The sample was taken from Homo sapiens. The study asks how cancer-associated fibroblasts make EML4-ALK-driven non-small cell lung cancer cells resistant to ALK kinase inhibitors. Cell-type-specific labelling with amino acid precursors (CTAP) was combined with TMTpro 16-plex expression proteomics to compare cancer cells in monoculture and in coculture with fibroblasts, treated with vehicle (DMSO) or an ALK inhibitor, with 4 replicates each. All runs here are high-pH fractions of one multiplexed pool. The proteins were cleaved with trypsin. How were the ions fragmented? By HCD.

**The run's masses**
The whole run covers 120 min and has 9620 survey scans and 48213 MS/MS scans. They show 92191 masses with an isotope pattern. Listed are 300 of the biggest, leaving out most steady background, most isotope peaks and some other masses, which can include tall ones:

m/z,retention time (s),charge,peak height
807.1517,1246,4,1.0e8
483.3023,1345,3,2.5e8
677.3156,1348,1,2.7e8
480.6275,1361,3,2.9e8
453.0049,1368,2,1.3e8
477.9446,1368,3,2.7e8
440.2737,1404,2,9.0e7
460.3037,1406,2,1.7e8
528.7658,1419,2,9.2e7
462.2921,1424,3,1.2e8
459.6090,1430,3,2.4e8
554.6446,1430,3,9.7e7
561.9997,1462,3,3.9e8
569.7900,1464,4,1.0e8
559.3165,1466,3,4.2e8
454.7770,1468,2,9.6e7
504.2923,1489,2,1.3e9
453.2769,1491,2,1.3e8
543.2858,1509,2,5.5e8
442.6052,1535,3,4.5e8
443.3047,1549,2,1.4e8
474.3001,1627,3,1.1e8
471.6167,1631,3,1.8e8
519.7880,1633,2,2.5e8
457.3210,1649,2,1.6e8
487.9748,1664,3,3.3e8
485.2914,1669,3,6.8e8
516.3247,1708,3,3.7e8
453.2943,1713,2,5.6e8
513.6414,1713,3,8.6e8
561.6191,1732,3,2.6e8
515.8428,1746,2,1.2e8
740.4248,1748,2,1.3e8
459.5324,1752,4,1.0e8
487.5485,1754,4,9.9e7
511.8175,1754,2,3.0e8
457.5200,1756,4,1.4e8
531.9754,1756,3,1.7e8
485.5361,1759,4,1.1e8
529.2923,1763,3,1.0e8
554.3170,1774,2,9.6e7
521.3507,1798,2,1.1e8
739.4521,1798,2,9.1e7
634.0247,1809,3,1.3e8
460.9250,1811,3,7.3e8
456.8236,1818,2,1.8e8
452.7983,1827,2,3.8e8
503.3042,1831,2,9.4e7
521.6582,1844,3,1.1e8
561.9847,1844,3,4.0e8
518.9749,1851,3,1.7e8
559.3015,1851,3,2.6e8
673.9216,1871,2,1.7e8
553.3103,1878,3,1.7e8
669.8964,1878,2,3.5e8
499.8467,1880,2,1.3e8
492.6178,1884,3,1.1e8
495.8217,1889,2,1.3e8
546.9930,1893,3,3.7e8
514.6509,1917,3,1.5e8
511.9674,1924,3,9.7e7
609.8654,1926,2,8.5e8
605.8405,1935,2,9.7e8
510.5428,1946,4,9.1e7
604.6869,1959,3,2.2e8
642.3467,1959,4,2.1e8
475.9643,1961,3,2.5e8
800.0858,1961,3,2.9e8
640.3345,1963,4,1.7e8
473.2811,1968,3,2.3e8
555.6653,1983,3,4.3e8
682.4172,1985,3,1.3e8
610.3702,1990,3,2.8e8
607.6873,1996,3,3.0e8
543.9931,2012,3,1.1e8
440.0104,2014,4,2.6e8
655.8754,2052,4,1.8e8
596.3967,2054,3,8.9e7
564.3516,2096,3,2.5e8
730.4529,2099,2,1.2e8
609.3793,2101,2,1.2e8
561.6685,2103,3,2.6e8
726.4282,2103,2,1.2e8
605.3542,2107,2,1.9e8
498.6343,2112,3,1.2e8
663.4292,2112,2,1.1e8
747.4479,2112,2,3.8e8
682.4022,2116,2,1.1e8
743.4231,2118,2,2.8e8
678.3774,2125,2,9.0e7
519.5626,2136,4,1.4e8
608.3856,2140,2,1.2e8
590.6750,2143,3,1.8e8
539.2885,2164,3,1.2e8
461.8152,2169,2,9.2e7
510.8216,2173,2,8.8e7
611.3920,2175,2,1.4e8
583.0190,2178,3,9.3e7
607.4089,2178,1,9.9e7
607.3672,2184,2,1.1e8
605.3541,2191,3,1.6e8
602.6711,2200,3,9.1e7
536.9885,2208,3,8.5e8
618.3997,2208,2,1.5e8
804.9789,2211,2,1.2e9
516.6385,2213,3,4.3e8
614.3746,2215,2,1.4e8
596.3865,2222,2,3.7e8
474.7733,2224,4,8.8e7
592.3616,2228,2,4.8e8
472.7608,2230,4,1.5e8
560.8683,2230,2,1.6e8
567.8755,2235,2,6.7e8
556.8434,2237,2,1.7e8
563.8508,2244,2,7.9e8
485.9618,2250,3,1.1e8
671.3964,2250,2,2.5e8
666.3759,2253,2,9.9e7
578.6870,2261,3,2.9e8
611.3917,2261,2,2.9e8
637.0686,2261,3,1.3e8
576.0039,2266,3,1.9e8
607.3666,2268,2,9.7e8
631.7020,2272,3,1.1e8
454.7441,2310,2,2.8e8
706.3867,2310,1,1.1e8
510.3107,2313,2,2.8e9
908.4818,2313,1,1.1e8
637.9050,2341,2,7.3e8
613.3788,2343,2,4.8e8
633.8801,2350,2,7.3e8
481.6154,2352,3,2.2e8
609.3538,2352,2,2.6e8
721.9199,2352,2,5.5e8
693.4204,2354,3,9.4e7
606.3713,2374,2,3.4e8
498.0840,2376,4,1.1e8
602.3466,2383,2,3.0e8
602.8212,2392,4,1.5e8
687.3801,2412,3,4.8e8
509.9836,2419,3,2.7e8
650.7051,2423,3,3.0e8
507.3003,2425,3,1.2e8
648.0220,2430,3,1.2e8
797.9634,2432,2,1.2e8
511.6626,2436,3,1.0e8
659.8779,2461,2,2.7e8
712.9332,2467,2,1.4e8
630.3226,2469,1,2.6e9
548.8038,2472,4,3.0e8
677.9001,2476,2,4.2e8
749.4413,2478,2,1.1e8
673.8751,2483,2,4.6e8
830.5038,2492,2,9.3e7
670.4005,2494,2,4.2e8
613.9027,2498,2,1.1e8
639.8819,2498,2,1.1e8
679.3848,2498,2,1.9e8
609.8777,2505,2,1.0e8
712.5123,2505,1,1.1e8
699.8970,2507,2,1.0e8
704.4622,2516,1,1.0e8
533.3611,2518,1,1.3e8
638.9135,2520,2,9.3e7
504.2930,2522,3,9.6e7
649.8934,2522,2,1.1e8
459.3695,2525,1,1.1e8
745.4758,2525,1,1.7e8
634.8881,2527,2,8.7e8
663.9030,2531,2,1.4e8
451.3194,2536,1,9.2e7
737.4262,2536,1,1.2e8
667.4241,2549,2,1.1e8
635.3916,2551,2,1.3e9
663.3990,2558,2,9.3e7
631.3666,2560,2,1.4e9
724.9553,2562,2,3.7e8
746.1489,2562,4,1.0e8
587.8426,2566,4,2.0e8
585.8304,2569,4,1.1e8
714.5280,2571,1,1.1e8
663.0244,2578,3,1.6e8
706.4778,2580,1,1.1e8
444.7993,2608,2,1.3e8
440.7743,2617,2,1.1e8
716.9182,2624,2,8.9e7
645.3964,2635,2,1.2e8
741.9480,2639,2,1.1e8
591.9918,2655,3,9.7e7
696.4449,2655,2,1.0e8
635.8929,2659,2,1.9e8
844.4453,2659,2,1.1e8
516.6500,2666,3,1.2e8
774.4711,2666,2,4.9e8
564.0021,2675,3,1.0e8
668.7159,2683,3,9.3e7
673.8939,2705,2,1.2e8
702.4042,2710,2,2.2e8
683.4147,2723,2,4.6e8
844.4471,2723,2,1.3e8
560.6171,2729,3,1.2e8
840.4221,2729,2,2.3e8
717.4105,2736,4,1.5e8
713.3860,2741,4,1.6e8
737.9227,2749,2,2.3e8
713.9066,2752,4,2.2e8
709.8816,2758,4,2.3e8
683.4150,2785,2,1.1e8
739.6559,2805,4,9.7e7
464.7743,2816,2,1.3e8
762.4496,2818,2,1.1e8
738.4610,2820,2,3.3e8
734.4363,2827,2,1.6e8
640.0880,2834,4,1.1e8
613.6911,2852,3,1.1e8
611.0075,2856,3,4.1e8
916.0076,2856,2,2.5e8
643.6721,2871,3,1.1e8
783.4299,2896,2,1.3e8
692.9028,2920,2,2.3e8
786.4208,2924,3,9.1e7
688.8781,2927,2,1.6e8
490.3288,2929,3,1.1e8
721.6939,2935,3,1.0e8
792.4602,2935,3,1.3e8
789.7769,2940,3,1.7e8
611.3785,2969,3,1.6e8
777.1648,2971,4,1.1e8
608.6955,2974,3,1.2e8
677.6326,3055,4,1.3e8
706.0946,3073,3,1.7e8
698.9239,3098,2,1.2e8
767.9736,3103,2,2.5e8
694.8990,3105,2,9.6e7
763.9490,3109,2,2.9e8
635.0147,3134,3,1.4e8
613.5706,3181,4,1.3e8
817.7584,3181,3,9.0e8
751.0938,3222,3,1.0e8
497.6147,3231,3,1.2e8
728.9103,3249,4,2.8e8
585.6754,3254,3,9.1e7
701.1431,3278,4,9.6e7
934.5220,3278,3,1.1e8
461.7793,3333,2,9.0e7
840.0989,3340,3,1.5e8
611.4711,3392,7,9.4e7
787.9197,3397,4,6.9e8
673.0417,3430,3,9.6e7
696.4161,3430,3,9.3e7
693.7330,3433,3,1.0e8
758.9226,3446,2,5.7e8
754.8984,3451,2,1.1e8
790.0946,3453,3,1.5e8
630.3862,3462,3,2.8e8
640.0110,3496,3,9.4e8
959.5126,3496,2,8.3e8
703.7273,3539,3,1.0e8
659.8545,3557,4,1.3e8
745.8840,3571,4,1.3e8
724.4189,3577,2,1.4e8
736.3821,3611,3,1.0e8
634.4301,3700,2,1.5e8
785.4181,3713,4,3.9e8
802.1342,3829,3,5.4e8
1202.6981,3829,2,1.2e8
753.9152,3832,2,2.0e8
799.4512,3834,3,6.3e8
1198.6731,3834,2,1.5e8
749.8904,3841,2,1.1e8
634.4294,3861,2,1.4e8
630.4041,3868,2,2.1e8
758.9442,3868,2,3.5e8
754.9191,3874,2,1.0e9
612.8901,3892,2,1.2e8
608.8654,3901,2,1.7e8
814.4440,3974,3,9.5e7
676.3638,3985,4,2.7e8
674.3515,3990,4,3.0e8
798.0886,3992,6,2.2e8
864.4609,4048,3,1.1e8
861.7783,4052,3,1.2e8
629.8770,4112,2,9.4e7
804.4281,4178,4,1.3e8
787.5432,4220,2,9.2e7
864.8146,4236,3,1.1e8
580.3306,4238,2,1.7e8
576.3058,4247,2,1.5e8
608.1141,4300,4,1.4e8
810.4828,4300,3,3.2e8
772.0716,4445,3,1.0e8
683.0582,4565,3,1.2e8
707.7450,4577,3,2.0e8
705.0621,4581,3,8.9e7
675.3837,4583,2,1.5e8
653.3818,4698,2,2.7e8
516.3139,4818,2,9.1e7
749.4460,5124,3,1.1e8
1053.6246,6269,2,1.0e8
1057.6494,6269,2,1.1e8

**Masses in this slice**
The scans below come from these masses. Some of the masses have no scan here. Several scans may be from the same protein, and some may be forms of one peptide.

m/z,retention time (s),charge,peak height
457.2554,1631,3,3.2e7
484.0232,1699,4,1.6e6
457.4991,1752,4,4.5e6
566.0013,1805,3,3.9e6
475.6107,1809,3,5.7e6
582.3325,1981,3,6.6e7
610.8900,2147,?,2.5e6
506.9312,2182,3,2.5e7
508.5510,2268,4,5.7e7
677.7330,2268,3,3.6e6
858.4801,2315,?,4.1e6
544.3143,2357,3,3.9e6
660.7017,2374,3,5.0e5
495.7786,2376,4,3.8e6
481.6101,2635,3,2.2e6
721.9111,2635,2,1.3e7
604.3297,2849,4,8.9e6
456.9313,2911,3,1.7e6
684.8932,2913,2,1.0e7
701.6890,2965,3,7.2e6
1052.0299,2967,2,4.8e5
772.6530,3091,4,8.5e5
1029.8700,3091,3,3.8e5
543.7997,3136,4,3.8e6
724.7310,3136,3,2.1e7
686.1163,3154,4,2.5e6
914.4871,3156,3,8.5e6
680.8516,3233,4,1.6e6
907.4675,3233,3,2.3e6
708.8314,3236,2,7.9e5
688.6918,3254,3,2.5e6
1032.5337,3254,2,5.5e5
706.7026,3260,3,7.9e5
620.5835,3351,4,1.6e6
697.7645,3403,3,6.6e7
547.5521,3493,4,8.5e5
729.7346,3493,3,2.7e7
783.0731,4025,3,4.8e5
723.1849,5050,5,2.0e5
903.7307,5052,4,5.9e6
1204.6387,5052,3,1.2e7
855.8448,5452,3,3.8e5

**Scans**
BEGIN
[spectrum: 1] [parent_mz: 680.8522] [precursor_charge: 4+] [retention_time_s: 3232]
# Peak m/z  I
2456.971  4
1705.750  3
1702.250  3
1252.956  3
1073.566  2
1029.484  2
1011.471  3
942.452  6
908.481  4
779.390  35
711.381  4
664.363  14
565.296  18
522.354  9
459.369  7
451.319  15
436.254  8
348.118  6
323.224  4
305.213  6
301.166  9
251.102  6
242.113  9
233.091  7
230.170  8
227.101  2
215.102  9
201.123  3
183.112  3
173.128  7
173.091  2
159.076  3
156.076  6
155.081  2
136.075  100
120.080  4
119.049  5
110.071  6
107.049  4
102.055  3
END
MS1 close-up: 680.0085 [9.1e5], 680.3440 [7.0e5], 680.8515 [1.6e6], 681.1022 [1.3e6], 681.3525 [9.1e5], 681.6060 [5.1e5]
Assignments: y1 +K(tmtpro) = 451.319 | y2 +A = 522.354 | y5 +PEC(cam) = 908.481 | b1 +(tmtpro)-M = 436.254 | b2 +E = 565.296 | b3 +V = 664.363 | b4 +D = 779.390 | b5 +Y = 942.452 | b6 +S = 1029.484 | b6-18 = 1011.471 | internal AT-18 = 155.081 | internal SA = 159.076 | internal AT = 173.091 | internal TV-28 = 173.128 | internal TV-18 = 183.112 | internal TV = 201.123 | internal VD = 215.102 | internal PE = 227.101 | internal YS-18 = 233.091 | internal YS = 251.102 | imm(E) = 102.055 | imm(Y) = 136.075 | whole tag = 305.213
Possible peptides:
* (tmtpro)-MEVDYSATVDQRLPEC(cam)AK(tmtpro) 99%

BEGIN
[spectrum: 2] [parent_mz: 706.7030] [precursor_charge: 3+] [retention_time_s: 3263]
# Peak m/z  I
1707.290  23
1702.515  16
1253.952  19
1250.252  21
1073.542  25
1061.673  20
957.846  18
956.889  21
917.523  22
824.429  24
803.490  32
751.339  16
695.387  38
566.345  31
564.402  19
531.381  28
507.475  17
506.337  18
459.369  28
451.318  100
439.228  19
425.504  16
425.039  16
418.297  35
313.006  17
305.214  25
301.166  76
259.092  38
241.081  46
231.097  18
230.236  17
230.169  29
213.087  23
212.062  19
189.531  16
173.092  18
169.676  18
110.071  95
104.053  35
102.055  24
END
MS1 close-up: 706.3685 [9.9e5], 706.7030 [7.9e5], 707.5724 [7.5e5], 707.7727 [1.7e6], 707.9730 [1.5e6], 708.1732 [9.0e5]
Assignments: y1 +K(tmtpro) = 451.318 | y2 +D = 566.345 | y3 +E = 695.387 | y4 +E = 824.429 | b1 +(tmtpro)-L = 418.297 | b2 +L = 531.381 | b5 +SQG = 803.490 | imm(E) = 102.055 | imm(M) = 104.053 | whole tag = 305.214
Possible peptides:
* (tmtpro)-LLSQGMTEEEEDK(tmtpro) isolated at M+1 99%

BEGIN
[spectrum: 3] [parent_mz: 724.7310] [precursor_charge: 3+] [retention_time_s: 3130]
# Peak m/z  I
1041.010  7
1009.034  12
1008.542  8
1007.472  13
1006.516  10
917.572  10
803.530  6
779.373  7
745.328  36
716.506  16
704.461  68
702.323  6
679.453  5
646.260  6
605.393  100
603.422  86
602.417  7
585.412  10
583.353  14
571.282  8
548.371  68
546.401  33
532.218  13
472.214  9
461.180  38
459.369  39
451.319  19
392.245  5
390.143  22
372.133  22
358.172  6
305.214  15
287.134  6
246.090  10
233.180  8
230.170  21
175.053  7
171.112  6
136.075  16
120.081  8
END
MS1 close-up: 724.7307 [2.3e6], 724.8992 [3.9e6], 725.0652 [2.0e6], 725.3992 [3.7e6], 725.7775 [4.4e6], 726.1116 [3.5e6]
Assignments: y1 +K(tmtpro) = 451.319 | y2 +P = 548.371 | y7^2+ = 583.353 | b1 +(tmtpro)-S = 392.245 | b4 +EEE = 779.373 | imm(F) = 120.081 | whole tag = 305.214
Possible peptides:
* (tmtpro)-SEEEIDFLRSNPK(tmtpro) 90%

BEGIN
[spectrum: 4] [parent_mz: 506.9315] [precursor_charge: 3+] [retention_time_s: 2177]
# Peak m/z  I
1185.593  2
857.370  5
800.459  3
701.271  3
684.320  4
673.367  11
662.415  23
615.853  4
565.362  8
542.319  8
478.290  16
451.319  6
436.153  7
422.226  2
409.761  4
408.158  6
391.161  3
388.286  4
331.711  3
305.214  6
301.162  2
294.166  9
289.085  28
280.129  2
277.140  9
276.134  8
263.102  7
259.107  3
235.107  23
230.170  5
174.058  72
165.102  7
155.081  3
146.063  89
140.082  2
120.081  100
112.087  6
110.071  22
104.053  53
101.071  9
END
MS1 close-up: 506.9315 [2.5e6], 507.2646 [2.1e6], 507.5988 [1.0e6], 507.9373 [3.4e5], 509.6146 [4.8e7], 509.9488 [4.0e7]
Assignments: y1 +K(tmtpro) = 451.319 | y3 +GG = 565.362 | y4 +P = 662.415 | y4^2+ = 331.711 | y5^2+ +R = 409.761 | y6^2+ +H = 478.290 | y7^2+ +Q = 542.319 | y8^2+ +F = 615.853 | y9^2+ +D = 673.367 | b1 +(ac)-M = 174.058 | b2 +D = 289.085 | b3 +F = 436.153 | b5 +QH = 701.271 | b6 +R = 857.370 | a1 = 146.063 | a3 = 408.158 | internal PG = 155.081 | internal DF-28 = 235.107 | internal DF = 263.102 | internal FQ = 276.134 | internal HR = 294.166 | internal DFQ = 391.161 | internal QHR = 422.226 | imm(Q) = 101.071 | imm(M) = 104.053 | imm(H) = 110.071 | imm(R-17) = 112.087 | imm(F) = 120.081 | whole tag = 305.214
Possible peptides:
* (ac)-MDFQHRPGGK(tmtpro) 99%

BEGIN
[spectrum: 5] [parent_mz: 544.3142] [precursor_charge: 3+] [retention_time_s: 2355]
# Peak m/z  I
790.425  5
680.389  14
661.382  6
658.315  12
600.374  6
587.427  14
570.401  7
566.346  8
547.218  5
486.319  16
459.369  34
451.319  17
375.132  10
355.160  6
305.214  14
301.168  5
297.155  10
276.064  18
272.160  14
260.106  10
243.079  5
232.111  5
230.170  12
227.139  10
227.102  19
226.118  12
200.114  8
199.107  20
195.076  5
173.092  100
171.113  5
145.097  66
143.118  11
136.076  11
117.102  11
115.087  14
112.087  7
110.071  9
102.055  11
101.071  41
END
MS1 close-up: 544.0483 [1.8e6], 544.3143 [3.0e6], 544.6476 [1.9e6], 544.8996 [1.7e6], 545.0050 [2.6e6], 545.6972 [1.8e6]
Assignments: y1 +K(tmtpro) = 451.319 | y6^2+ = 486.319 | y8^2+ +DI = 600.374 | y9^2+ +C(cam) = 680.389 | b2 +TA = 173.092 | b3 +V = 272.160 | b5 +C(cam)D = 547.218 | a2 = 145.097 | internal VC(cam)D = 375.132 | imm(R-17) = 112.087 | whole tag = 305.214
Possible peptides:
* TAVC(cam)DIPPRGLK(tmtpro) 99%

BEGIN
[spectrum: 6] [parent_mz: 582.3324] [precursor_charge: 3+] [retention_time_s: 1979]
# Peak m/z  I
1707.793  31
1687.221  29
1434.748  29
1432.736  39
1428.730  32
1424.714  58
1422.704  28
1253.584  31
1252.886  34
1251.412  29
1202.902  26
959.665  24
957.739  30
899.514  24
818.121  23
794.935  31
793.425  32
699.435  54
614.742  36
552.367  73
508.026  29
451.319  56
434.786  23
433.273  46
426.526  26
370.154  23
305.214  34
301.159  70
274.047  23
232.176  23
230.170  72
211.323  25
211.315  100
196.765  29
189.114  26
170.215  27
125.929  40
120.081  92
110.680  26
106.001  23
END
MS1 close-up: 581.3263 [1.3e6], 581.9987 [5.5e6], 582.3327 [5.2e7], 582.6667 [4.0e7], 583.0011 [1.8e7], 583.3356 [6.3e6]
Assignments: y1 +K(tmtpro) = 451.319 | y2 +T = 552.367 | y3 +F = 699.435 | y5 +AE = 899.514 | b1 +(tmtpro)-Q = 433.273 | imm(F) = 120.081 | whole tag = 305.214
Possible peptides:
* (tmtpro)-QQREAEFTK(tmtpro) 99%

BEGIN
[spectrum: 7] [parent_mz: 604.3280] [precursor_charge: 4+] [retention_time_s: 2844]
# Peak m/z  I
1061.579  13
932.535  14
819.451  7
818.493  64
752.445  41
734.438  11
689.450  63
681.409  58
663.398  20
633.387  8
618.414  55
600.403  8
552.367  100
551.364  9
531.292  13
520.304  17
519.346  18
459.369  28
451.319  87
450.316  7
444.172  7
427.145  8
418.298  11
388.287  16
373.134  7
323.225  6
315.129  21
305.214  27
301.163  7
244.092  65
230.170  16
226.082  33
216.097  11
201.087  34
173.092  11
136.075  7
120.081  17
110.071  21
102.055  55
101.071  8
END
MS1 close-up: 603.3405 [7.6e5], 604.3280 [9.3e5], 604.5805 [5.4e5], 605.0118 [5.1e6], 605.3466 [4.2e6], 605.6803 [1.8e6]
Assignments: y1 +K(tmtpro) = 451.319 | b2 +(tmtpro)-SQ = 520.304 | b3 +L = 633.387 | b5 +EG = 819.451 | b6 +L = 932.535 | b7 +E = 1061.579 | imm(Q) = 101.071 | imm(E) = 102.055 | whole tag = 305.214
Possible peptides:
* (tmtpro)-SQLEGLEESVRDRC(cam)K(tmtpro) 90%

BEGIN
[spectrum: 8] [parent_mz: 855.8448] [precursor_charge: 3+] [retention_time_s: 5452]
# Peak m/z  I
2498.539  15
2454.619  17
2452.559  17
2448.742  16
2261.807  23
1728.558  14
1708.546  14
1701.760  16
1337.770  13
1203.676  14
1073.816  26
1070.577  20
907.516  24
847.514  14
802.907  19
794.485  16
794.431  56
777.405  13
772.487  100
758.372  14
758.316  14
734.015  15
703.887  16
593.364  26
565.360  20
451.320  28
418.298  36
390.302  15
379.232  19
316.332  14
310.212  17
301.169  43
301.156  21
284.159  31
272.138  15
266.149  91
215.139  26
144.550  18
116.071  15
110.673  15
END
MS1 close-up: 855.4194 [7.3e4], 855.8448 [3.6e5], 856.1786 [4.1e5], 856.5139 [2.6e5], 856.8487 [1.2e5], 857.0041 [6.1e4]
Assignments: y1 +K(tmtpro) = 451.320 | y2 +N = 565.360 | y4 +DN = 794.431 | y5 +L = 907.516 | y6 +Y = 1070.577 | b1 +(tmtpro)-L = 418.298 | b5 = 772.487 | y4-17 = 777.405 | a1 = 390.302 | internal PVS-18 = 266.149 | internal PVS = 284.159 | internal LPV = 310.212
Possible peptides:
* (tmtpro)-LPSGLPVSLLTLYLDNNK(tmtpro) 90%

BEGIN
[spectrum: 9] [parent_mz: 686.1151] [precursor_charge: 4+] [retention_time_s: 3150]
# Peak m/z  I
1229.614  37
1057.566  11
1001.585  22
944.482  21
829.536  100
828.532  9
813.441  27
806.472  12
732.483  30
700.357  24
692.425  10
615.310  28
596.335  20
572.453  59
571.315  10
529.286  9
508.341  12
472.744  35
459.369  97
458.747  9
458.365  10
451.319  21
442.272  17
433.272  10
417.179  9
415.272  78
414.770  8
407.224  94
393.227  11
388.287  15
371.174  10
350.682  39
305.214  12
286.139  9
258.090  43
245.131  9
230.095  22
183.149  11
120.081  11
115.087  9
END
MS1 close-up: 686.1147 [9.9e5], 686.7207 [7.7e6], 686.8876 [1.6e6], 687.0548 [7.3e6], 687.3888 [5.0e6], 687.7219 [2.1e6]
Assignments: y1 +K(tmtpro) = 451.319 | y2 +G = 508.341 | b1 +(tmtpro)-Q = 433.272 | b2 +Y = 596.335 | b4 +PL = 806.472 | whole tag = 305.214
Possible peptides:
* (tmtpro)-QYPLVTPNEERNVMEEGK(tmtpro) 90%

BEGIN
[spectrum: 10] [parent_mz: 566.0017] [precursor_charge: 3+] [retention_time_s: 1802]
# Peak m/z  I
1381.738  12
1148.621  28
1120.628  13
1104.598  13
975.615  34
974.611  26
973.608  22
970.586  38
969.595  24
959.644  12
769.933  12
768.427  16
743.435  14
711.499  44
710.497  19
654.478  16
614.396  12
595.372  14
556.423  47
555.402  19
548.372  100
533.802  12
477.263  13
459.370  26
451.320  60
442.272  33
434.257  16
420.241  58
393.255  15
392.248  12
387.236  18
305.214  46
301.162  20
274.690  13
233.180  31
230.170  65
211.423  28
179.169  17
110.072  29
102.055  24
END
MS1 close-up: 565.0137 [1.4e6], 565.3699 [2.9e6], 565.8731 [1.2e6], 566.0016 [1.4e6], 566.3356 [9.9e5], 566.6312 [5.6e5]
Assignments: y1 +K(tmtpro) = 451.320 | y2 +P = 548.372 | y2^2+ = 274.690 | b8 = 1148.621 | b3-17 = 614.396 | b4-17 = 743.435 | a8 = 1120.628 | imm(E) = 102.055 | whole tag = 305.214
Possible peptides:
* (tmtpro)-ARVEEASTPK(tmtpro) 60%

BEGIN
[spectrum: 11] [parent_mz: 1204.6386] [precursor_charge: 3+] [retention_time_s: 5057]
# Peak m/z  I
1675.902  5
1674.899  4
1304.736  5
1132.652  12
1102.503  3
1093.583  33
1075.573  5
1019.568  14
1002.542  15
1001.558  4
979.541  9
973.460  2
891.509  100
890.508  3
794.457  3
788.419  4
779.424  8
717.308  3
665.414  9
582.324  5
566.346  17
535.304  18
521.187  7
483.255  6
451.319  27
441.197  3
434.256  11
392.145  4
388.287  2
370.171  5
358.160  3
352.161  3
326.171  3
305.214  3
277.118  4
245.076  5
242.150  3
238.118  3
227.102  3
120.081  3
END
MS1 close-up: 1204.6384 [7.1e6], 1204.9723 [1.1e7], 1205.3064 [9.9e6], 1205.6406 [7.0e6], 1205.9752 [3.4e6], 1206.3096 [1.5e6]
Assignments: y1 +K(tmtpro) = 451.319 | y2 +D = 566.346 | y3 +V = 665.414 | y4 +E = 794.457 | y5 +P = 891.509 | y6 +Q = 1019.568 | y7 +L = 1132.652 | y9 +TA = 1304.736 | y16^2+ = 1075.573 | b1 +(tmtpro)-E = 434.256 | b2 +T = 535.304 | b4 +PF = 779.424 | b6 +LS = 979.541 | b7 +N = 1093.583 | b13 = 1674.899 | y6-18 = 1001.558 | y6-17 = 1002.542 | internal PE = 227.102 | internal LQ = 242.150 | internal ED = 245.076 | internal FE = 277.118 | internal PEV = 326.171 | internal DEI = 358.160 | internal NPGT = 370.171 | internal FED = 392.145 | internal PEVD = 441.197 | internal PGTNL = 483.255 | internal FEDE = 521.187 | internal PGTNLV = 582.324 | imm(F) = 120.081 | whole tag = 305.214 | b13 isotope = 1675.902
Possible peptides:
* (tmtpro)-ETPFLSNPGTNLVFEDEITALQPEVDK(tmtpro) 99%

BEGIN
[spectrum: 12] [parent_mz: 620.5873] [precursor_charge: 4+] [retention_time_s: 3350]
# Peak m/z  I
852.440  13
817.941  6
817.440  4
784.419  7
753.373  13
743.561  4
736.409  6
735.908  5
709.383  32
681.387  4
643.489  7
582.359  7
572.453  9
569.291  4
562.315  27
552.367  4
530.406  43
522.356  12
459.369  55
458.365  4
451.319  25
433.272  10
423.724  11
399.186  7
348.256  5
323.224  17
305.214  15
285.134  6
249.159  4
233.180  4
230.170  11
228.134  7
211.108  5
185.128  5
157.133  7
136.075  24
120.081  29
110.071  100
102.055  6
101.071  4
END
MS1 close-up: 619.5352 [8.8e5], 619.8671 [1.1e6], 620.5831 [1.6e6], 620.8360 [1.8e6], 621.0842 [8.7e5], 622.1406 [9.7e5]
Assignments: y1 +K(tmtpro) = 451.319 | y2 +T = 552.367 | y9^2+ = 735.908 | y10^2+ +Y = 817.440 | b1 +(tmtpro)-Q = 433.272 | b2 +E = 562.315 | b3 +F = 709.383 | b4^2+ +H = 423.724 | a3 = 681.387 | internal FH = 285.134 | imm(Q) = 101.071 | imm(E) = 102.055 | imm(H) = 110.071 | imm(F) = 120.081 | imm(Y) = 136.075 | whole tag = 305.214 | y9^2+ isotope = 736.409 | y10^2+ isotope = 817.941
Possible peptides:
* (tmtpro)-QEFHYIEEDLYRTK(tmtpro) 90%

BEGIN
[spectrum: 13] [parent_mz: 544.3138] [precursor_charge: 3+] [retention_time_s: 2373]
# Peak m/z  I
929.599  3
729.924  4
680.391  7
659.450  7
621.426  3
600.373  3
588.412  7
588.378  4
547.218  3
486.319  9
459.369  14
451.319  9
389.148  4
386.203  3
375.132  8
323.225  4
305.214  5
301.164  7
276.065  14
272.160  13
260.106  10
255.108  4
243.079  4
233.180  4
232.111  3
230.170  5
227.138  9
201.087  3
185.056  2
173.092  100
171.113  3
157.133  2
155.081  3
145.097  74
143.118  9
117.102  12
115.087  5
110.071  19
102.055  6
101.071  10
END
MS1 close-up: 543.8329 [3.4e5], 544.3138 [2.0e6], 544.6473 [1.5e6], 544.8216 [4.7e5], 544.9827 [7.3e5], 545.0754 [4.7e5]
The same precursor as scan 5 and at about the same time. Shared peaks include that scan's b2, b3, b5, y1, y6^2+, y8^2+ and y9^2+.
Assignments: y1 +K(tmtpro) = 451.319 | y3 +GL = 621.426 | y6^2+ +PPR = 486.319 | y8^2+ +DI = 600.373 | y9^2+ +C(cam) = 680.391 | y10^2+ +V = 729.924 | b2 +TA = 173.092 | b3 +V = 272.160 | b5 +C(cam)D = 547.218 | b2-18 = 155.081 | a2 = 145.097 | internal AV-28 = 143.118 | internal AV = 171.113 | internal VC(cam)-28 = 232.111 | internal VC(cam) = 260.106 | internal C(cam)D = 276.065 | internal VC(cam)D = 375.132 | internal C(cam)DI = 389.148 | whole tag = 305.214
Possible peptides:
* TAVC(cam)DIPPRGLK(tmtpro) 99%

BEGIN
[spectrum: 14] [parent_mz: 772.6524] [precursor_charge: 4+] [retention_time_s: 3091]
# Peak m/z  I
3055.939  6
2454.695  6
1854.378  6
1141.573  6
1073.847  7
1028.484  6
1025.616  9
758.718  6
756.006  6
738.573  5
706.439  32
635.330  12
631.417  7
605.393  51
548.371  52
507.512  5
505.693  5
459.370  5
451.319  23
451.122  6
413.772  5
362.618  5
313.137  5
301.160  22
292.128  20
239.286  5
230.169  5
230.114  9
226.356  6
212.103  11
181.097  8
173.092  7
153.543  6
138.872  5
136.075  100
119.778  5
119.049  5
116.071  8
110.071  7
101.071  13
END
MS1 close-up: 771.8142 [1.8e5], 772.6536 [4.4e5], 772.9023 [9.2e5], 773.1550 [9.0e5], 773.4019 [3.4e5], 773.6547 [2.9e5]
Assignments: y1 +K(tmtpro) = 451.319 | y2 +P = 548.371 | y3 +G = 605.393 | y4 +T = 706.439 | b3 +(tmtpro)-NTD = 635.330 | b6 +YTE = 1028.484 | b7 +L = 1141.573 | internal QT-18 = 212.103 | internal QT = 230.114 | internal YQ = 292.128 | imm(Q) = 101.071 | imm(H) = 110.071 | imm(Y) = 136.075
Possible peptides:
* (tmtpro)-NTDYTELHQQNTDLIYQTGPK(tmtpro) 90%

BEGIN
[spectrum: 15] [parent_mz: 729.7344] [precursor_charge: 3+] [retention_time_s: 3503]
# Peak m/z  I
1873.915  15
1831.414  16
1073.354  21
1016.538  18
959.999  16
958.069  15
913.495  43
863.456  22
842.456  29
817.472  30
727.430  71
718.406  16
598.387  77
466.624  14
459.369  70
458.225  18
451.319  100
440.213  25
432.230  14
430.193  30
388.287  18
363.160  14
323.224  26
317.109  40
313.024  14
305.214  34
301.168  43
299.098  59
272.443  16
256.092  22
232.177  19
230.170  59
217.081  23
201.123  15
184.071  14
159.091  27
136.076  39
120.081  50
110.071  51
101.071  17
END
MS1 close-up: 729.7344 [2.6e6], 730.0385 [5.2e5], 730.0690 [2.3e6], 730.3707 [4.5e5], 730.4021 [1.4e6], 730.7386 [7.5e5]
Assignments: y1 +K(tmtpro) = 451.319 | y2 +F = 598.387 | y3 +E = 727.430 | y4 +D = 842.456 | y5 +A = 913.495 | b5 = 863.456 | b5^2+ = 432.230 | imm(F) = 120.081 | whole tag = 305.214
Possible peptides:
* (tmtpro)-TGREDIANLADEFK(tmtpro) 90%

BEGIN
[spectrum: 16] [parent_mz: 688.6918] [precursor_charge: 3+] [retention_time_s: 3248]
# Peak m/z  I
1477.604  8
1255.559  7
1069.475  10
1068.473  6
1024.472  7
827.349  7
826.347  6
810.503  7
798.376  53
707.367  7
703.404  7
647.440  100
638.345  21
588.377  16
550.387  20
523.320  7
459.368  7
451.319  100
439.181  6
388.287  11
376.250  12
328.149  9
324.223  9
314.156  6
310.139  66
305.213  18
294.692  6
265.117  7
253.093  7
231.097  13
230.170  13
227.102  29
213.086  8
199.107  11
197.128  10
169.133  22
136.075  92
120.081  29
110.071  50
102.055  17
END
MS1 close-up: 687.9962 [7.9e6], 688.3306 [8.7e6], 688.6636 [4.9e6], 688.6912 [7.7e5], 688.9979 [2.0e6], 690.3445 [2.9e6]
Assignments: y1 +K(tmtpro) = 451.319 | y2 +V = 550.387 | y3 +P = 647.440 | y3^2+ = 324.223 | y4 +Y = 810.503 | b1 +(tmtpro)-A = 376.250 | b2 +F = 523.320 | b3 +D = 638.345 | b4 +C(cam) = 798.376 | b6 +PE = 1024.472 | internal PV-28 = 169.133 | internal PV = 197.128 | internal PE-28 = 199.107 | internal ET-18 = 213.086 | internal PE = 227.102 | internal ET = 231.097 | internal PET-18 = 310.139 | internal PET = 328.149 | imm(E) = 102.055 | imm(F) = 120.081 | imm(Y) = 136.075 | whole tag = 305.213
Possible peptides:
* (tmtpro)-AFDC(cam)PETEYPVK(tmtpro) 99%

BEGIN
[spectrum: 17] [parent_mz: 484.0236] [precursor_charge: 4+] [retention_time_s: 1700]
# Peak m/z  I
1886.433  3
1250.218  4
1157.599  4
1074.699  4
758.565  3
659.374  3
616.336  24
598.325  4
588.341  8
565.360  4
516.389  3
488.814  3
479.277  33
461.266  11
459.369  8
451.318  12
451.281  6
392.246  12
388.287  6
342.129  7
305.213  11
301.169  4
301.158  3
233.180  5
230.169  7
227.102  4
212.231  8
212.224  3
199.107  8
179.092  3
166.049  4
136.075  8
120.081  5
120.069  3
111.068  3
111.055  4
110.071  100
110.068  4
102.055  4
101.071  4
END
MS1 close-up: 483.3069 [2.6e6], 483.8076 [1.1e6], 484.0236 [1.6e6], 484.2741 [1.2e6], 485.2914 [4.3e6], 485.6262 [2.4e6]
Assignments: y1 +K(tmtpro) = 451.318 | y2 +N = 565.360 | y6^2+ = 488.814 | y9^2+ +PED = 659.374 | b1 +(tmtpro)-S = 392.246 | b2 +S = 479.277 | b3 +H = 616.336 | b2-18 = 461.266 | b3-18 = 598.325 | a2 = 451.281 | a3 = 588.341 | internal PE-28 = 199.107 | internal PE = 227.102 | internal PED = 342.129 | imm(E) = 102.055 | imm(H) = 110.071 | whole tag = 305.213
Possible peptides:
* (tmtpro)-SSHPEDLRAANK(tmtpro) 99%

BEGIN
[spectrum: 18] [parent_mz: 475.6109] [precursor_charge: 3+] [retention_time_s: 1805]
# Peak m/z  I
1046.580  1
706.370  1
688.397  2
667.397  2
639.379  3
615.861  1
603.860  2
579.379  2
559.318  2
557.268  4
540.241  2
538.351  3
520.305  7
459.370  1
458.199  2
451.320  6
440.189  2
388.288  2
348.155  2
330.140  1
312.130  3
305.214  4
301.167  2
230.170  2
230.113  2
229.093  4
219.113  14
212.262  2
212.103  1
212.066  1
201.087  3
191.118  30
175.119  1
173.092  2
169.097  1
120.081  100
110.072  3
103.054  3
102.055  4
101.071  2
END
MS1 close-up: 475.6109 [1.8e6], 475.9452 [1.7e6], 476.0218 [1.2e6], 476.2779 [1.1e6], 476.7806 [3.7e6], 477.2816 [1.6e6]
Assignments: no assignments
Possible peptides: unidentified

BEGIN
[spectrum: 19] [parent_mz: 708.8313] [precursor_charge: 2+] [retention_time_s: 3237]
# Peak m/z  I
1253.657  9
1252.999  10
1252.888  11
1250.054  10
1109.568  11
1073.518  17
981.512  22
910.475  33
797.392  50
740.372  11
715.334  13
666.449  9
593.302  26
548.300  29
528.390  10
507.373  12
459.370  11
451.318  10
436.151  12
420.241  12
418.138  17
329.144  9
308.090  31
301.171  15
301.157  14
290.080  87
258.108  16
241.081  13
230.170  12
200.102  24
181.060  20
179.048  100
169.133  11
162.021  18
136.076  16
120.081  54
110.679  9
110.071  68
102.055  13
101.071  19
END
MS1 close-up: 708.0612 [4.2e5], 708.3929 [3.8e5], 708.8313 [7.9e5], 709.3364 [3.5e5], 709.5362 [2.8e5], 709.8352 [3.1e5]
Assignments: y1 +C(cam) = 179.048 | y2 +E = 308.090 | y3 +Q = 436.151 | b2 +(tmtpro)-C(cam)Q = 593.302 | b3 +F = 740.372 | b4 +G = 797.392 | b5 +L = 910.475 | b6 +A = 981.512 | b7 +Q = 1109.568 | y2-18 = 290.080 | y3-18 = 418.138 | internal AQ = 200.102 | internal QE = 258.108 | internal AQE = 329.144 | imm(Q) = 101.071 | imm(E) = 102.055 | imm(F) = 120.081
Possible peptides:
* (tmtpro)-C(cam)QFGLAQEC(cam) 99%

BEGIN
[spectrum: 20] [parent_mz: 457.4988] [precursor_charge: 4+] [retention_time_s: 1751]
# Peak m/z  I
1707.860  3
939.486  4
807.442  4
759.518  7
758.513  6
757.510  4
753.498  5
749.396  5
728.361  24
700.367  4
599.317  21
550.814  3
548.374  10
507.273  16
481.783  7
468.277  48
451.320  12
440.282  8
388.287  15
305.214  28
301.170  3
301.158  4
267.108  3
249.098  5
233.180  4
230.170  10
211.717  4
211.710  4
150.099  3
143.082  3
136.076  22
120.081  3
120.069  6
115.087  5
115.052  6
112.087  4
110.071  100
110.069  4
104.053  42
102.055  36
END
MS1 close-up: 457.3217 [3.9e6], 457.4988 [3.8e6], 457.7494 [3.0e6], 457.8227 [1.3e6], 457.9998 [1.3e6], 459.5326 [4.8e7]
Assignments: y1 +K(tmtpro) = 451.320 | y2 +P = 548.374 | y5^2+ +EER = 481.783 | b1 +(tmtpro)-Y = 468.277 | b2 +M = 599.317 | b3 +E = 728.361 | a1 = 440.282 | a3 = 700.367 | internal EH-18 = 249.098 | internal EH = 267.108 | imm(E) = 102.055 | imm(M) = 104.053 | imm(H) = 110.071 | imm(R-17) = 112.087 | imm(Y) = 136.076 | whole tag = 305.214
Possible peptides:
* (tmtpro)-YMEHEERPK(tmtpro) 99%

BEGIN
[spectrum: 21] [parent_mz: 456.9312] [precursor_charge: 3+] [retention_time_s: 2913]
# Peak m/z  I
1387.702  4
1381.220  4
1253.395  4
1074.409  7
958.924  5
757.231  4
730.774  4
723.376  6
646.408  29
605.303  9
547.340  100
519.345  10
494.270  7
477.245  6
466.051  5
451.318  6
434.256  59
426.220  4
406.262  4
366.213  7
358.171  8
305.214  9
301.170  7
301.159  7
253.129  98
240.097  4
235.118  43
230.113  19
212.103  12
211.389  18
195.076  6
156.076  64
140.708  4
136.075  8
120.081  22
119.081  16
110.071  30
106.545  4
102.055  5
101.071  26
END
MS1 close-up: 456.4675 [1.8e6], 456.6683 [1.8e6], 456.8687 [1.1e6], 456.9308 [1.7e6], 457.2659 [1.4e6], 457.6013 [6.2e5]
Assignments: y1 +H = 156.076 | y2 +P = 253.129 | y3 +L = 366.213 | y4 +Q = 494.270 | y6 +TQ = 723.376 | b1 +(tmtpro)-E = 434.256 | b2 +L = 547.340 | b3 +V = 646.408 | y2-18 = 235.118 | y4-17 = 477.245 | y5-17 = 605.303 | a1 = 406.262 | a2 = 519.345 | internal TQ-18 = 212.103 | internal TQ = 230.113 | internal TQQ = 358.171 | imm(Q) = 101.071 | imm(E) = 102.055 | imm(H) = 110.071 | whole tag = 305.214
Possible peptides:
* (tmtpro)-ELVTQQLPH 99%

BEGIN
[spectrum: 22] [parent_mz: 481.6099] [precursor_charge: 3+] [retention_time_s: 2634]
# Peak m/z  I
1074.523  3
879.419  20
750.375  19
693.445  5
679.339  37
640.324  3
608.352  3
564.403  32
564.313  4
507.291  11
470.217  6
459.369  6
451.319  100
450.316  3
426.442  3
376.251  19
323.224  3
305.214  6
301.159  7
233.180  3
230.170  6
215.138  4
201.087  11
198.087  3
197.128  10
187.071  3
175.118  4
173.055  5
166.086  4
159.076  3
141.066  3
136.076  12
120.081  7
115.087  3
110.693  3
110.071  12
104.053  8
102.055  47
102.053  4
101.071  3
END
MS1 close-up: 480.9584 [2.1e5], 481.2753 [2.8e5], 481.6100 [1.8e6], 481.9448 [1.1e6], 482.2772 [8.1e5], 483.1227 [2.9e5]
Assignments: y1 +K(tmtpro) = 451.319 | y2 +I = 564.403 | y3 +E = 693.445 | b1 +(tmtpro)-A = 376.251 | b2 +M = 507.291 | b3 +G = 564.313 | b4 +D = 679.339 | b5 +A = 750.375 | b6 +E = 879.419 | internal DA-28 = 159.076 | internal GD = 173.055 | internal DA = 187.071 | internal AE = 201.087 | imm(E) = 102.055 | imm(M) = 104.053 | whole tag = 305.214
Possible peptides:
* (tmtpro)-AMGDAEIK(tmtpro) 99%

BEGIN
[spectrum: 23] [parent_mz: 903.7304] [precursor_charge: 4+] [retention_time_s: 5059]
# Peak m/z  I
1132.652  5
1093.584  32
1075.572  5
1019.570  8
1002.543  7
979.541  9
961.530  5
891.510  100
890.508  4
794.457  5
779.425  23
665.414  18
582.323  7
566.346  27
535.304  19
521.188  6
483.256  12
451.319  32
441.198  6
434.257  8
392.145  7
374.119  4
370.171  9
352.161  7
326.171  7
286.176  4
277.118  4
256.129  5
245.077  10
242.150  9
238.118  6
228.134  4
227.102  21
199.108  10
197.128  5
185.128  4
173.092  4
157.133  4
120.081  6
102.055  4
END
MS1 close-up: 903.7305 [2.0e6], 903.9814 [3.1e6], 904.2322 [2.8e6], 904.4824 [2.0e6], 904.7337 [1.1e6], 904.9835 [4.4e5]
Same neutral mass as scan 11, at another charge and at about the same time. The peaks in common include that scan's y1, y2, y3, y4, y5, y6, y7 and y16^2+.
Assignments: y1 +K(tmtpro) = 451.319 | y2 +D = 566.346 | y3 +V = 665.414 | y4 +E = 794.457 | y5 +P = 891.510 | y6 +Q = 1019.570 | y7 +L = 1132.652 | y16^2+ = 1075.572 | b1 +(tmtpro)-E = 434.257 | b2 +T = 535.304 | b4 +PF = 779.425 | b6 +LS = 979.541 | b7 +N = 1093.584 | y6-17 = 1002.543 | b6-18 = 961.530 | internal AL-28 = 157.133 | internal TA = 173.092 | internal AL = 185.128 | internal TP = 199.108 | internal PE = 227.102 | internal NL = 228.134 | internal PGT-18 = 238.118 | internal LQ = 242.150 | internal ED = 245.077 | internal PGT = 256.129 | internal FE = 277.118 | internal ITA = 286.176 | internal PEV = 326.171 | internal NPGT = 370.171 | internal EDE = 374.119 | internal FED = 392.145 | internal PEVD = 441.198 | internal PGTNL = 483.256 | internal FEDE = 521.188 | internal PGTNLV = 582.323 | imm(E) = 102.055 | imm(F) = 120.081
Possible peptides:
* (tmtpro)-ETPFLSNPGTNLVFEDEITALQPEVDK(tmtpro) 99%

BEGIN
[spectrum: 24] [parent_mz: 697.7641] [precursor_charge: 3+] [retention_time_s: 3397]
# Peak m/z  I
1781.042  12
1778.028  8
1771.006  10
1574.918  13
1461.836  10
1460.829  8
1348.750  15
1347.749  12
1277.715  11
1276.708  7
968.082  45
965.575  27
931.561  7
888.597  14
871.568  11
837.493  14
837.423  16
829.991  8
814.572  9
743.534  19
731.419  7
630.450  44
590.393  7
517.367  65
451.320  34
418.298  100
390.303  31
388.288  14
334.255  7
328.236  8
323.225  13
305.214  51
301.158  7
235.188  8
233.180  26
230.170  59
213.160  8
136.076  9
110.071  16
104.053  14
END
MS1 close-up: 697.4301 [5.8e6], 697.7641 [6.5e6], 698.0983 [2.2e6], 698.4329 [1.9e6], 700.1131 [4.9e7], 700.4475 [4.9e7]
Assignments: y1 +K(tmtpro) = 451.320 | y5 = 888.597 | y8 +NNC(cam) = 1276.708 | y9 +A = 1347.749 | y10 +L = 1460.829 | b1 +(tmtpro)-L = 418.298 | b2 +V = 517.367 | b3 +I = 630.450 | b4 +L = 743.534 | b5 +A = 814.572 | y2-17 = 590.393 | y5-17 = 871.568 | a1 = 390.303 | internal VI = 213.160 | whole tag = 305.214 | y8 isotope = 1277.715 | y9 isotope = 1348.750 | y10 isotope = 1461.836
Possible peptides:
* (tmtpro)-LVILANNC(cam)PALRK(tmtpro) isolated at M+1 90%

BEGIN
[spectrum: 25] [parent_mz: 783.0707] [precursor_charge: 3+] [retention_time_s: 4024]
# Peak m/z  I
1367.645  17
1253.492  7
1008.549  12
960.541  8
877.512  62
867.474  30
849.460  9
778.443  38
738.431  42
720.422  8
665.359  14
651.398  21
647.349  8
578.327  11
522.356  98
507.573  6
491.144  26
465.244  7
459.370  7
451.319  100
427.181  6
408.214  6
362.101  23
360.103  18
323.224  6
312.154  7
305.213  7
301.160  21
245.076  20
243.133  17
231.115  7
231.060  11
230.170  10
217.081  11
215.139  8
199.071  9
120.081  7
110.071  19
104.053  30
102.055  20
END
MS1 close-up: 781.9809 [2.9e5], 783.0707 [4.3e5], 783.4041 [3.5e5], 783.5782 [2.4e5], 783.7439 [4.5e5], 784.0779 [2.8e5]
Assignments: y1 +K(tmtpro) = 451.319 | y2 +A = 522.356 | y3 +E = 651.398 | y4 +S = 738.431 | y5 +E = 867.474 | b1 +(tmtpro)-C(cam) = 465.244 | b2 +L = 578.327 | b3 +S = 665.359 | b4 +L = 778.443 | b5 +V = 877.512 | b6 +M = 1008.549 | b9 +DDE = 1367.645 | y4-18 = 720.422 | y5-18 = 849.460 | b3-18 = 647.349 | internal ES-18 = 199.071 | internal EI-28 = 215.139 | internal ES = 217.081 | internal DD = 231.060 | internal VM = 231.115 | internal EI = 243.133 | internal DE = 245.076 | internal DDE = 360.103 | internal MDD = 362.101 | internal MDDE = 491.144 | imm(E) = 102.055 | imm(M) = 104.053 | whole tag = 305.213
Possible peptides:
* (tmtpro)-C(cam)LSLVMDDEIESEAK(tmtpro) 99%

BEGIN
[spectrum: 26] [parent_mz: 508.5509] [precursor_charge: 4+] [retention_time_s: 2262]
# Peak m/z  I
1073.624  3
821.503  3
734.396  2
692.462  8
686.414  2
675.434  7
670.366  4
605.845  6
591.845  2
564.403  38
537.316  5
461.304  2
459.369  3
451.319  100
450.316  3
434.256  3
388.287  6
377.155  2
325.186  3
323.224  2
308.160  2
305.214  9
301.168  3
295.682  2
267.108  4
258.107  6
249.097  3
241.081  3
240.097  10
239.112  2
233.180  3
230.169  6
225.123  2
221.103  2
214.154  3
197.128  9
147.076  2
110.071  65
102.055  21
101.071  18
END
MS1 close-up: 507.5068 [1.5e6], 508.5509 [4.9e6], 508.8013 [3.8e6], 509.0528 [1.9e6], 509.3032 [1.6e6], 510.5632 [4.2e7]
Assignments: y1 +K(tmtpro) = 451.319 | y2 +I = 564.403 | y3 +Q = 692.462 | y4 +E = 821.503 | b1 +(tmtpro)-E = 434.256 | b2^2+ +R = 295.682 | b6 = 1073.624 | b6^2+ = 537.316 | b7^2+ +H = 605.845 | b8^2+ +E = 670.366 | b9^2+ +Q = 734.396 | b3-17 = 686.414 | internal EH-28 = 239.112 | internal QE-18 = 240.097 | internal EH-18 = 249.097 | internal QE = 258.107 | internal EH = 267.108 | imm(Q) = 101.071 | imm(E) = 102.055 | imm(H) = 110.071 | whole tag = 305.214
Possible peptides:
* (tmtpro)-ERILQEHEQIK(tmtpro) 99%

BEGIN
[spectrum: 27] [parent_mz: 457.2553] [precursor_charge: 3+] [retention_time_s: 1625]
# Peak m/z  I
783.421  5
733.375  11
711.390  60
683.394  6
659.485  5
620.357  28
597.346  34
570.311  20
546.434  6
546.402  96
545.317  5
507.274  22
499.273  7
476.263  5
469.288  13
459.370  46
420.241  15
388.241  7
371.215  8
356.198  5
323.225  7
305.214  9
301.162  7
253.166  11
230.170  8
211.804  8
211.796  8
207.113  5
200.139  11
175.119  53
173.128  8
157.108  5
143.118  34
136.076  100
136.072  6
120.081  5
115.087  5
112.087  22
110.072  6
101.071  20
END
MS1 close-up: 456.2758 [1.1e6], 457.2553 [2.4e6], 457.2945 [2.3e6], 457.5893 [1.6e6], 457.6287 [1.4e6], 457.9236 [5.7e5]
Assignments: y1 +R = 175.119 | y3 +GR = 388.241 | b1 +(tmtpro)-D = 420.241 | b2 +S = 507.274 | b3 +L = 620.357 | b4 +Y = 783.421 | y1-18 = 157.108 | y3-17 = 371.215 | y4-17 = 499.273 | y5-17 = 570.311 | y6-17 = 733.375 | imm(Q) = 101.071 | imm(R-17) = 112.087 | imm(Y) = 136.076 | whole tag = 305.214
Possible peptides:
* (tmtpro)-DSLYAQGRR 99%

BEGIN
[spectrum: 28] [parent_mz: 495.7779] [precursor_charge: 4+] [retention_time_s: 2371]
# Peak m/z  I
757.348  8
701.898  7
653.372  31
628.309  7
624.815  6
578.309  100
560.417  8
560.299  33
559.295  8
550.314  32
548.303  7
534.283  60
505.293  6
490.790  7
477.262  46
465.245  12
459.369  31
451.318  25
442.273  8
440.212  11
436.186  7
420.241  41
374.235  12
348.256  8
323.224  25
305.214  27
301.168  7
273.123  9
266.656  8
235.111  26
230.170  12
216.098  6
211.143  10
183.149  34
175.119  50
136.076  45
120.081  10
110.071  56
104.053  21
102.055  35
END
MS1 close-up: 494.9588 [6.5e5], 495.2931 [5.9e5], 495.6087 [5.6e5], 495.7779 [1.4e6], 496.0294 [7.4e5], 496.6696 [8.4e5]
Assignments: y1 +R = 175.119 | y8^2+ = 490.790 | y9^2+ +D = 548.303 | y11^2+ +PI = 653.372 | y12^2+ +P = 701.898 | b1 +(tmtpro)-D = 420.241 | b2 +G = 477.262 | b3 +T = 578.309 | b3-18 = 560.299 | a3 = 550.314 | internal PI-28 = 183.149 | internal PI = 211.143 | imm(H) = 110.071 | whole tag = 305.214
Possible peptides:
* (tmtpro)-DGTPPIDAHTRNLLR 99%

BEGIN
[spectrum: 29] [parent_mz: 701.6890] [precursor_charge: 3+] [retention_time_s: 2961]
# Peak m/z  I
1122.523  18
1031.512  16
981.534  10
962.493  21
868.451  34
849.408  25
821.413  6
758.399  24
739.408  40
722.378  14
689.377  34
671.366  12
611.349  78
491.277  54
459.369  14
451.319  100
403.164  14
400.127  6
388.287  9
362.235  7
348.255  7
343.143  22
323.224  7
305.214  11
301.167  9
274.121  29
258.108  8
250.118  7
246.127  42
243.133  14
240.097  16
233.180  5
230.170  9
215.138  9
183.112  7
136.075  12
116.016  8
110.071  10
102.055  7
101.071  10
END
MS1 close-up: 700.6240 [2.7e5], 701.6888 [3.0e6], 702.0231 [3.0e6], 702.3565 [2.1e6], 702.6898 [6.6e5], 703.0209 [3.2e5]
Assignments: y1 +K(tmtpro) = 451.319 | y2 +C(cam) = 611.349 | y3 +Q = 739.408 | y4 +E = 868.451 | y5 +I = 981.534 | b1 +(tmtpro)-G = 362.235 | b2 +E = 491.277 | b4 +PT = 689.377 | b5 +C(cam) = 849.408 | b6 +L = 962.493 | b7 +C(cam) = 1122.523 | y3-17 = 722.378 | b4-18 = 671.366 | a5 = 821.413 | internal IE-28 = 215.138 | internal EQ-18 = 240.097 | internal IE = 243.133 | internal C(cam)L-28 = 246.127 | internal EQ = 258.108 | internal C(cam)L = 274.121 | internal C(cam)IE = 403.164 | imm(Q) = 101.071 | imm(E) = 102.055 | whole tag = 305.214
Possible peptides:
* (tmtpro)-GEPTC(cam)LC(cam)IEQC(cam)K(tmtpro) 99%

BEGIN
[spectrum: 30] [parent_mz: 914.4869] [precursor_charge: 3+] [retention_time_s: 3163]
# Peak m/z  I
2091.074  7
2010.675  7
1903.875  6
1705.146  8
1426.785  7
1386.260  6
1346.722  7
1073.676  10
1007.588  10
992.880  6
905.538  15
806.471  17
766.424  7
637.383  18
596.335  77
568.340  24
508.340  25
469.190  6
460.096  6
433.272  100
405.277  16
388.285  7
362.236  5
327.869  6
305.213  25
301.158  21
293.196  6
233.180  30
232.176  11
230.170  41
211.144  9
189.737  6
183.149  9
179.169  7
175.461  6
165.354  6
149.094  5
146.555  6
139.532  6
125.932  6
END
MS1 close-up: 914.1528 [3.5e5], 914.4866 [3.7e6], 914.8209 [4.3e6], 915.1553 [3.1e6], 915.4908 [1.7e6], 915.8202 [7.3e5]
The same neutral mass as scan 9, at another charge and at about the same time. Recurring here: scan 9's b1, b2, b4 and y2.
Assignments: y2 +GK(tmtpro) = 508.340 | y3 +E = 637.383 | y4 +E = 766.424 | b1 +(tmtpro)-Q = 433.272 | b2 +Y = 596.335 | b4 +PL = 806.471 | b5 +V = 905.538 | b9 = 1346.722 | a1 = 405.277 | a2 = 568.340 | internal PL-28 = 183.149 | internal PL = 211.144 | whole tag = 305.213
Possible peptides:
* (tmtpro)-QYPLVTPNEERNVMEEGK(tmtpro) 90%

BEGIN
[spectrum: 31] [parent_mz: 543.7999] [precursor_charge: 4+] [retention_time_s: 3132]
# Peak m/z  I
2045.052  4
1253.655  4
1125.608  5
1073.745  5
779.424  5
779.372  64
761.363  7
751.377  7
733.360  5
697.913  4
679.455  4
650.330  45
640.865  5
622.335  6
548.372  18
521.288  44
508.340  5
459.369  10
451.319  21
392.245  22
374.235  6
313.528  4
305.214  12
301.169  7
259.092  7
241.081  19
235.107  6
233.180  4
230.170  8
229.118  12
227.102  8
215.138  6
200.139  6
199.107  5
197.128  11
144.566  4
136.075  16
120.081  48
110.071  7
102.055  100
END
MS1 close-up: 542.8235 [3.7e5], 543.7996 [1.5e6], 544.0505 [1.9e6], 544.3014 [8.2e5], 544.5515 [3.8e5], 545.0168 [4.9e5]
The same neutral mass as scan 3, in a different charge state and at about the same time. Recurring here: scan 3's b1, b4, y1 and y2.
Assignments: y1 +K(tmtpro) = 451.319 | y2 +P = 548.372 | y8^2+ = 640.865 | b1 +(tmtpro)-S = 392.245 | b2 +E = 521.288 | b3 +E = 650.330 | b4 +E = 779.372 | b4-18 = 761.363 | a3 = 622.335 | a4 = 751.377 | internal ID = 229.118 | internal EE-18 = 241.081 | internal EE = 259.092 | imm(E) = 102.055 | imm(F) = 120.081 | whole tag = 305.214
Possible peptides:
* (tmtpro)-SEEEIDFLRSNPK(tmtpro) 99%

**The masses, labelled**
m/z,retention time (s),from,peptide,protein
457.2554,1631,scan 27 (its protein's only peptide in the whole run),(tmtpro)-DSLYAQGRR,RPL36AL (rests on one peptide)
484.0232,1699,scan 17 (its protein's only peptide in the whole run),(tmtpro)-SSHPEDLRAANK(tmtpro),GGA1 (rests on one peptide)
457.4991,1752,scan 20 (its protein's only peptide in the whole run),(tmtpro)-YMEHEERPK(tmtpro),HSPA4L (rests on one peptide)
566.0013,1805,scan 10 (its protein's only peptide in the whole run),(tmtpro)-ARVEEASTPK(tmtpro) (uncertain),"ATN1, if the peptide is right (rests on one peptide)"
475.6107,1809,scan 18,not assigned,-
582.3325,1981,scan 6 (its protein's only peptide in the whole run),(tmtpro)-QQREAEFTK(tmtpro),SPCS2 (rests on one peptide)
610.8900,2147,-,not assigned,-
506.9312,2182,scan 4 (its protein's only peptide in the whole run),(ac)-MDFQHRPGGK(tmtpro),SF3A2 (rests on one peptide)
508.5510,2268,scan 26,(tmtpro)-ERILQEHEQIK(tmtpro),EIF3A
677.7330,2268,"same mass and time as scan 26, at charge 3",(tmtpro)-ERILQEHEQIK(tmtpro),EIF3A
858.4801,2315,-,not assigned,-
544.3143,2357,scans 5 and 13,TAVC(cam)DIPPRGLK(tmtpro),TUBB4B (or a close relative)
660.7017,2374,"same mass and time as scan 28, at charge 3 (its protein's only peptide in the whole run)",(tmtpro)-DGTPPIDAHTRNLLR,TGFBI (rests on one peptide)
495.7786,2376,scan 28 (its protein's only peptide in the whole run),(tmtpro)-DGTPPIDAHTRNLLR,TGFBI (rests on one peptide)
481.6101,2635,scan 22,(tmtpro)-AMGDAEIK(tmtpro),COPB2
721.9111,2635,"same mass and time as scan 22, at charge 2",(tmtpro)-AMGDAEIK(tmtpro),COPB2
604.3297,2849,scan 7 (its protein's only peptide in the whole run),(tmtpro)-SQLEGLEESVRDRC(cam)K(tmtpro),PLXNB2 (rests on one peptide)
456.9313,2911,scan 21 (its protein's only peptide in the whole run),(tmtpro)-ELVTQQLPH,S100A13 (rests on one peptide)
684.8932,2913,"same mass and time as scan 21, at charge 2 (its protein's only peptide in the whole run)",(tmtpro)-ELVTQQLPH,S100A13 (rests on one peptide)
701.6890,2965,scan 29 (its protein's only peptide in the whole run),(tmtpro)-GEPTC(cam)LC(cam)IEQC(cam)K(tmtpro),FSTL1 (rests on one peptide)
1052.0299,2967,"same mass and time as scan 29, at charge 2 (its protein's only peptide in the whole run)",(tmtpro)-GEPTC(cam)LC(cam)IEQC(cam)K(tmtpro),FSTL1 (rests on one peptide)
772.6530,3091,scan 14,(tmtpro)-NTDYTELHQQNTDLIYQTGPK(tmtpro),GOLGA5
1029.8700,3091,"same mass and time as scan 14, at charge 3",(tmtpro)-NTDYTELHQQNTDLIYQTGPK(tmtpro),GOLGA5
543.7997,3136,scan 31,(tmtpro)-SEEEIDFLRSNPK(tmtpro),EIF3L
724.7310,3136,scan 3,(tmtpro)-SEEEIDFLRSNPK(tmtpro),EIF3L
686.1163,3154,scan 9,(tmtpro)-QYPLVTPNEERNVMEEGK(tmtpro),COPB2
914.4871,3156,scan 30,(tmtpro)-QYPLVTPNEERNVMEEGK(tmtpro),COPB2
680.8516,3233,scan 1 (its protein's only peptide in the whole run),(tmtpro)-MEVDYSATVDQRLPEC(cam)AK(tmtpro),PSMD12 (rests on one peptide)
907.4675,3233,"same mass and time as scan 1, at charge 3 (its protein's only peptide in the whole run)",(tmtpro)-MEVDYSATVDQRLPEC(cam)AK(tmtpro),PSMD12 (rests on one peptide)
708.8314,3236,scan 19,(tmtpro)-C(cam)QFGLAQEC(cam),COPB2
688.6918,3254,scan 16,(tmtpro)-AFDC(cam)PETEYPVK(tmtpro),NRDC
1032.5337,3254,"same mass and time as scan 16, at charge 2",(tmtpro)-AFDC(cam)PETEYPVK(tmtpro),NRDC
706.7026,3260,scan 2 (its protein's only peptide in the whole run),(tmtpro)-LLSQGMTEEEEDK(tmtpro) isolated at M+1,PIK3R4 (rests on one peptide)
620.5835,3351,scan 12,(tmtpro)-QEFHYIEEDLYRTK(tmtpro),GOLGA5
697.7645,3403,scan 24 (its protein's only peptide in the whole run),(tmtpro)-LVILANNC(cam)PALRK(tmtpro) isolated at M+1,RPL30 (rests on one peptide)
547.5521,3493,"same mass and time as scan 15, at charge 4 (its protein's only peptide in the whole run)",(tmtpro)-TGREDIANLADEFK(tmtpro),ACO2 (rests on one peptide)
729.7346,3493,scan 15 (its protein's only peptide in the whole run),(tmtpro)-TGREDIANLADEFK(tmtpro),ACO2 (rests on one peptide)
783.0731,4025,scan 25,(tmtpro)-C(cam)LSLVMDDEIESEAK(tmtpro),NEXN
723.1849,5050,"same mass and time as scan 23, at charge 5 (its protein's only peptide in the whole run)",(tmtpro)-ETPFLSNPGTNLVFEDEITALQPEVDK(tmtpro),NT5E (rests on one peptide)
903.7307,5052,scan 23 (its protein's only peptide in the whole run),(tmtpro)-ETPFLSNPGTNLVFEDEITALQPEVDK(tmtpro),NT5E (rests on one peptide)
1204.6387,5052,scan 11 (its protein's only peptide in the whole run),(tmtpro)-ETPFLSNPGTNLVFEDEITALQPEVDK(tmtpro),NT5E (rests on one peptide)
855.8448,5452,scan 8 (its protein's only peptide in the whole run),(tmtpro)-LPSGLPVSLLTLYLDNNK(tmtpro),LUM (rests on one peptide)

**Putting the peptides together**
- Scans 9, 19, 22 and 30: 3 peptides of Coatomer subunit beta' (COPB2, P35606). These scans cover residues 329-336, 681-689 and 823-840 of its 906 residues.
- Scans 12 and 14: 2 peptides of Golgin subfamily A member 5 (GOLGA5, Q8TBA6). These scans cover residues 39-59 and 540-553 of its 731 residues.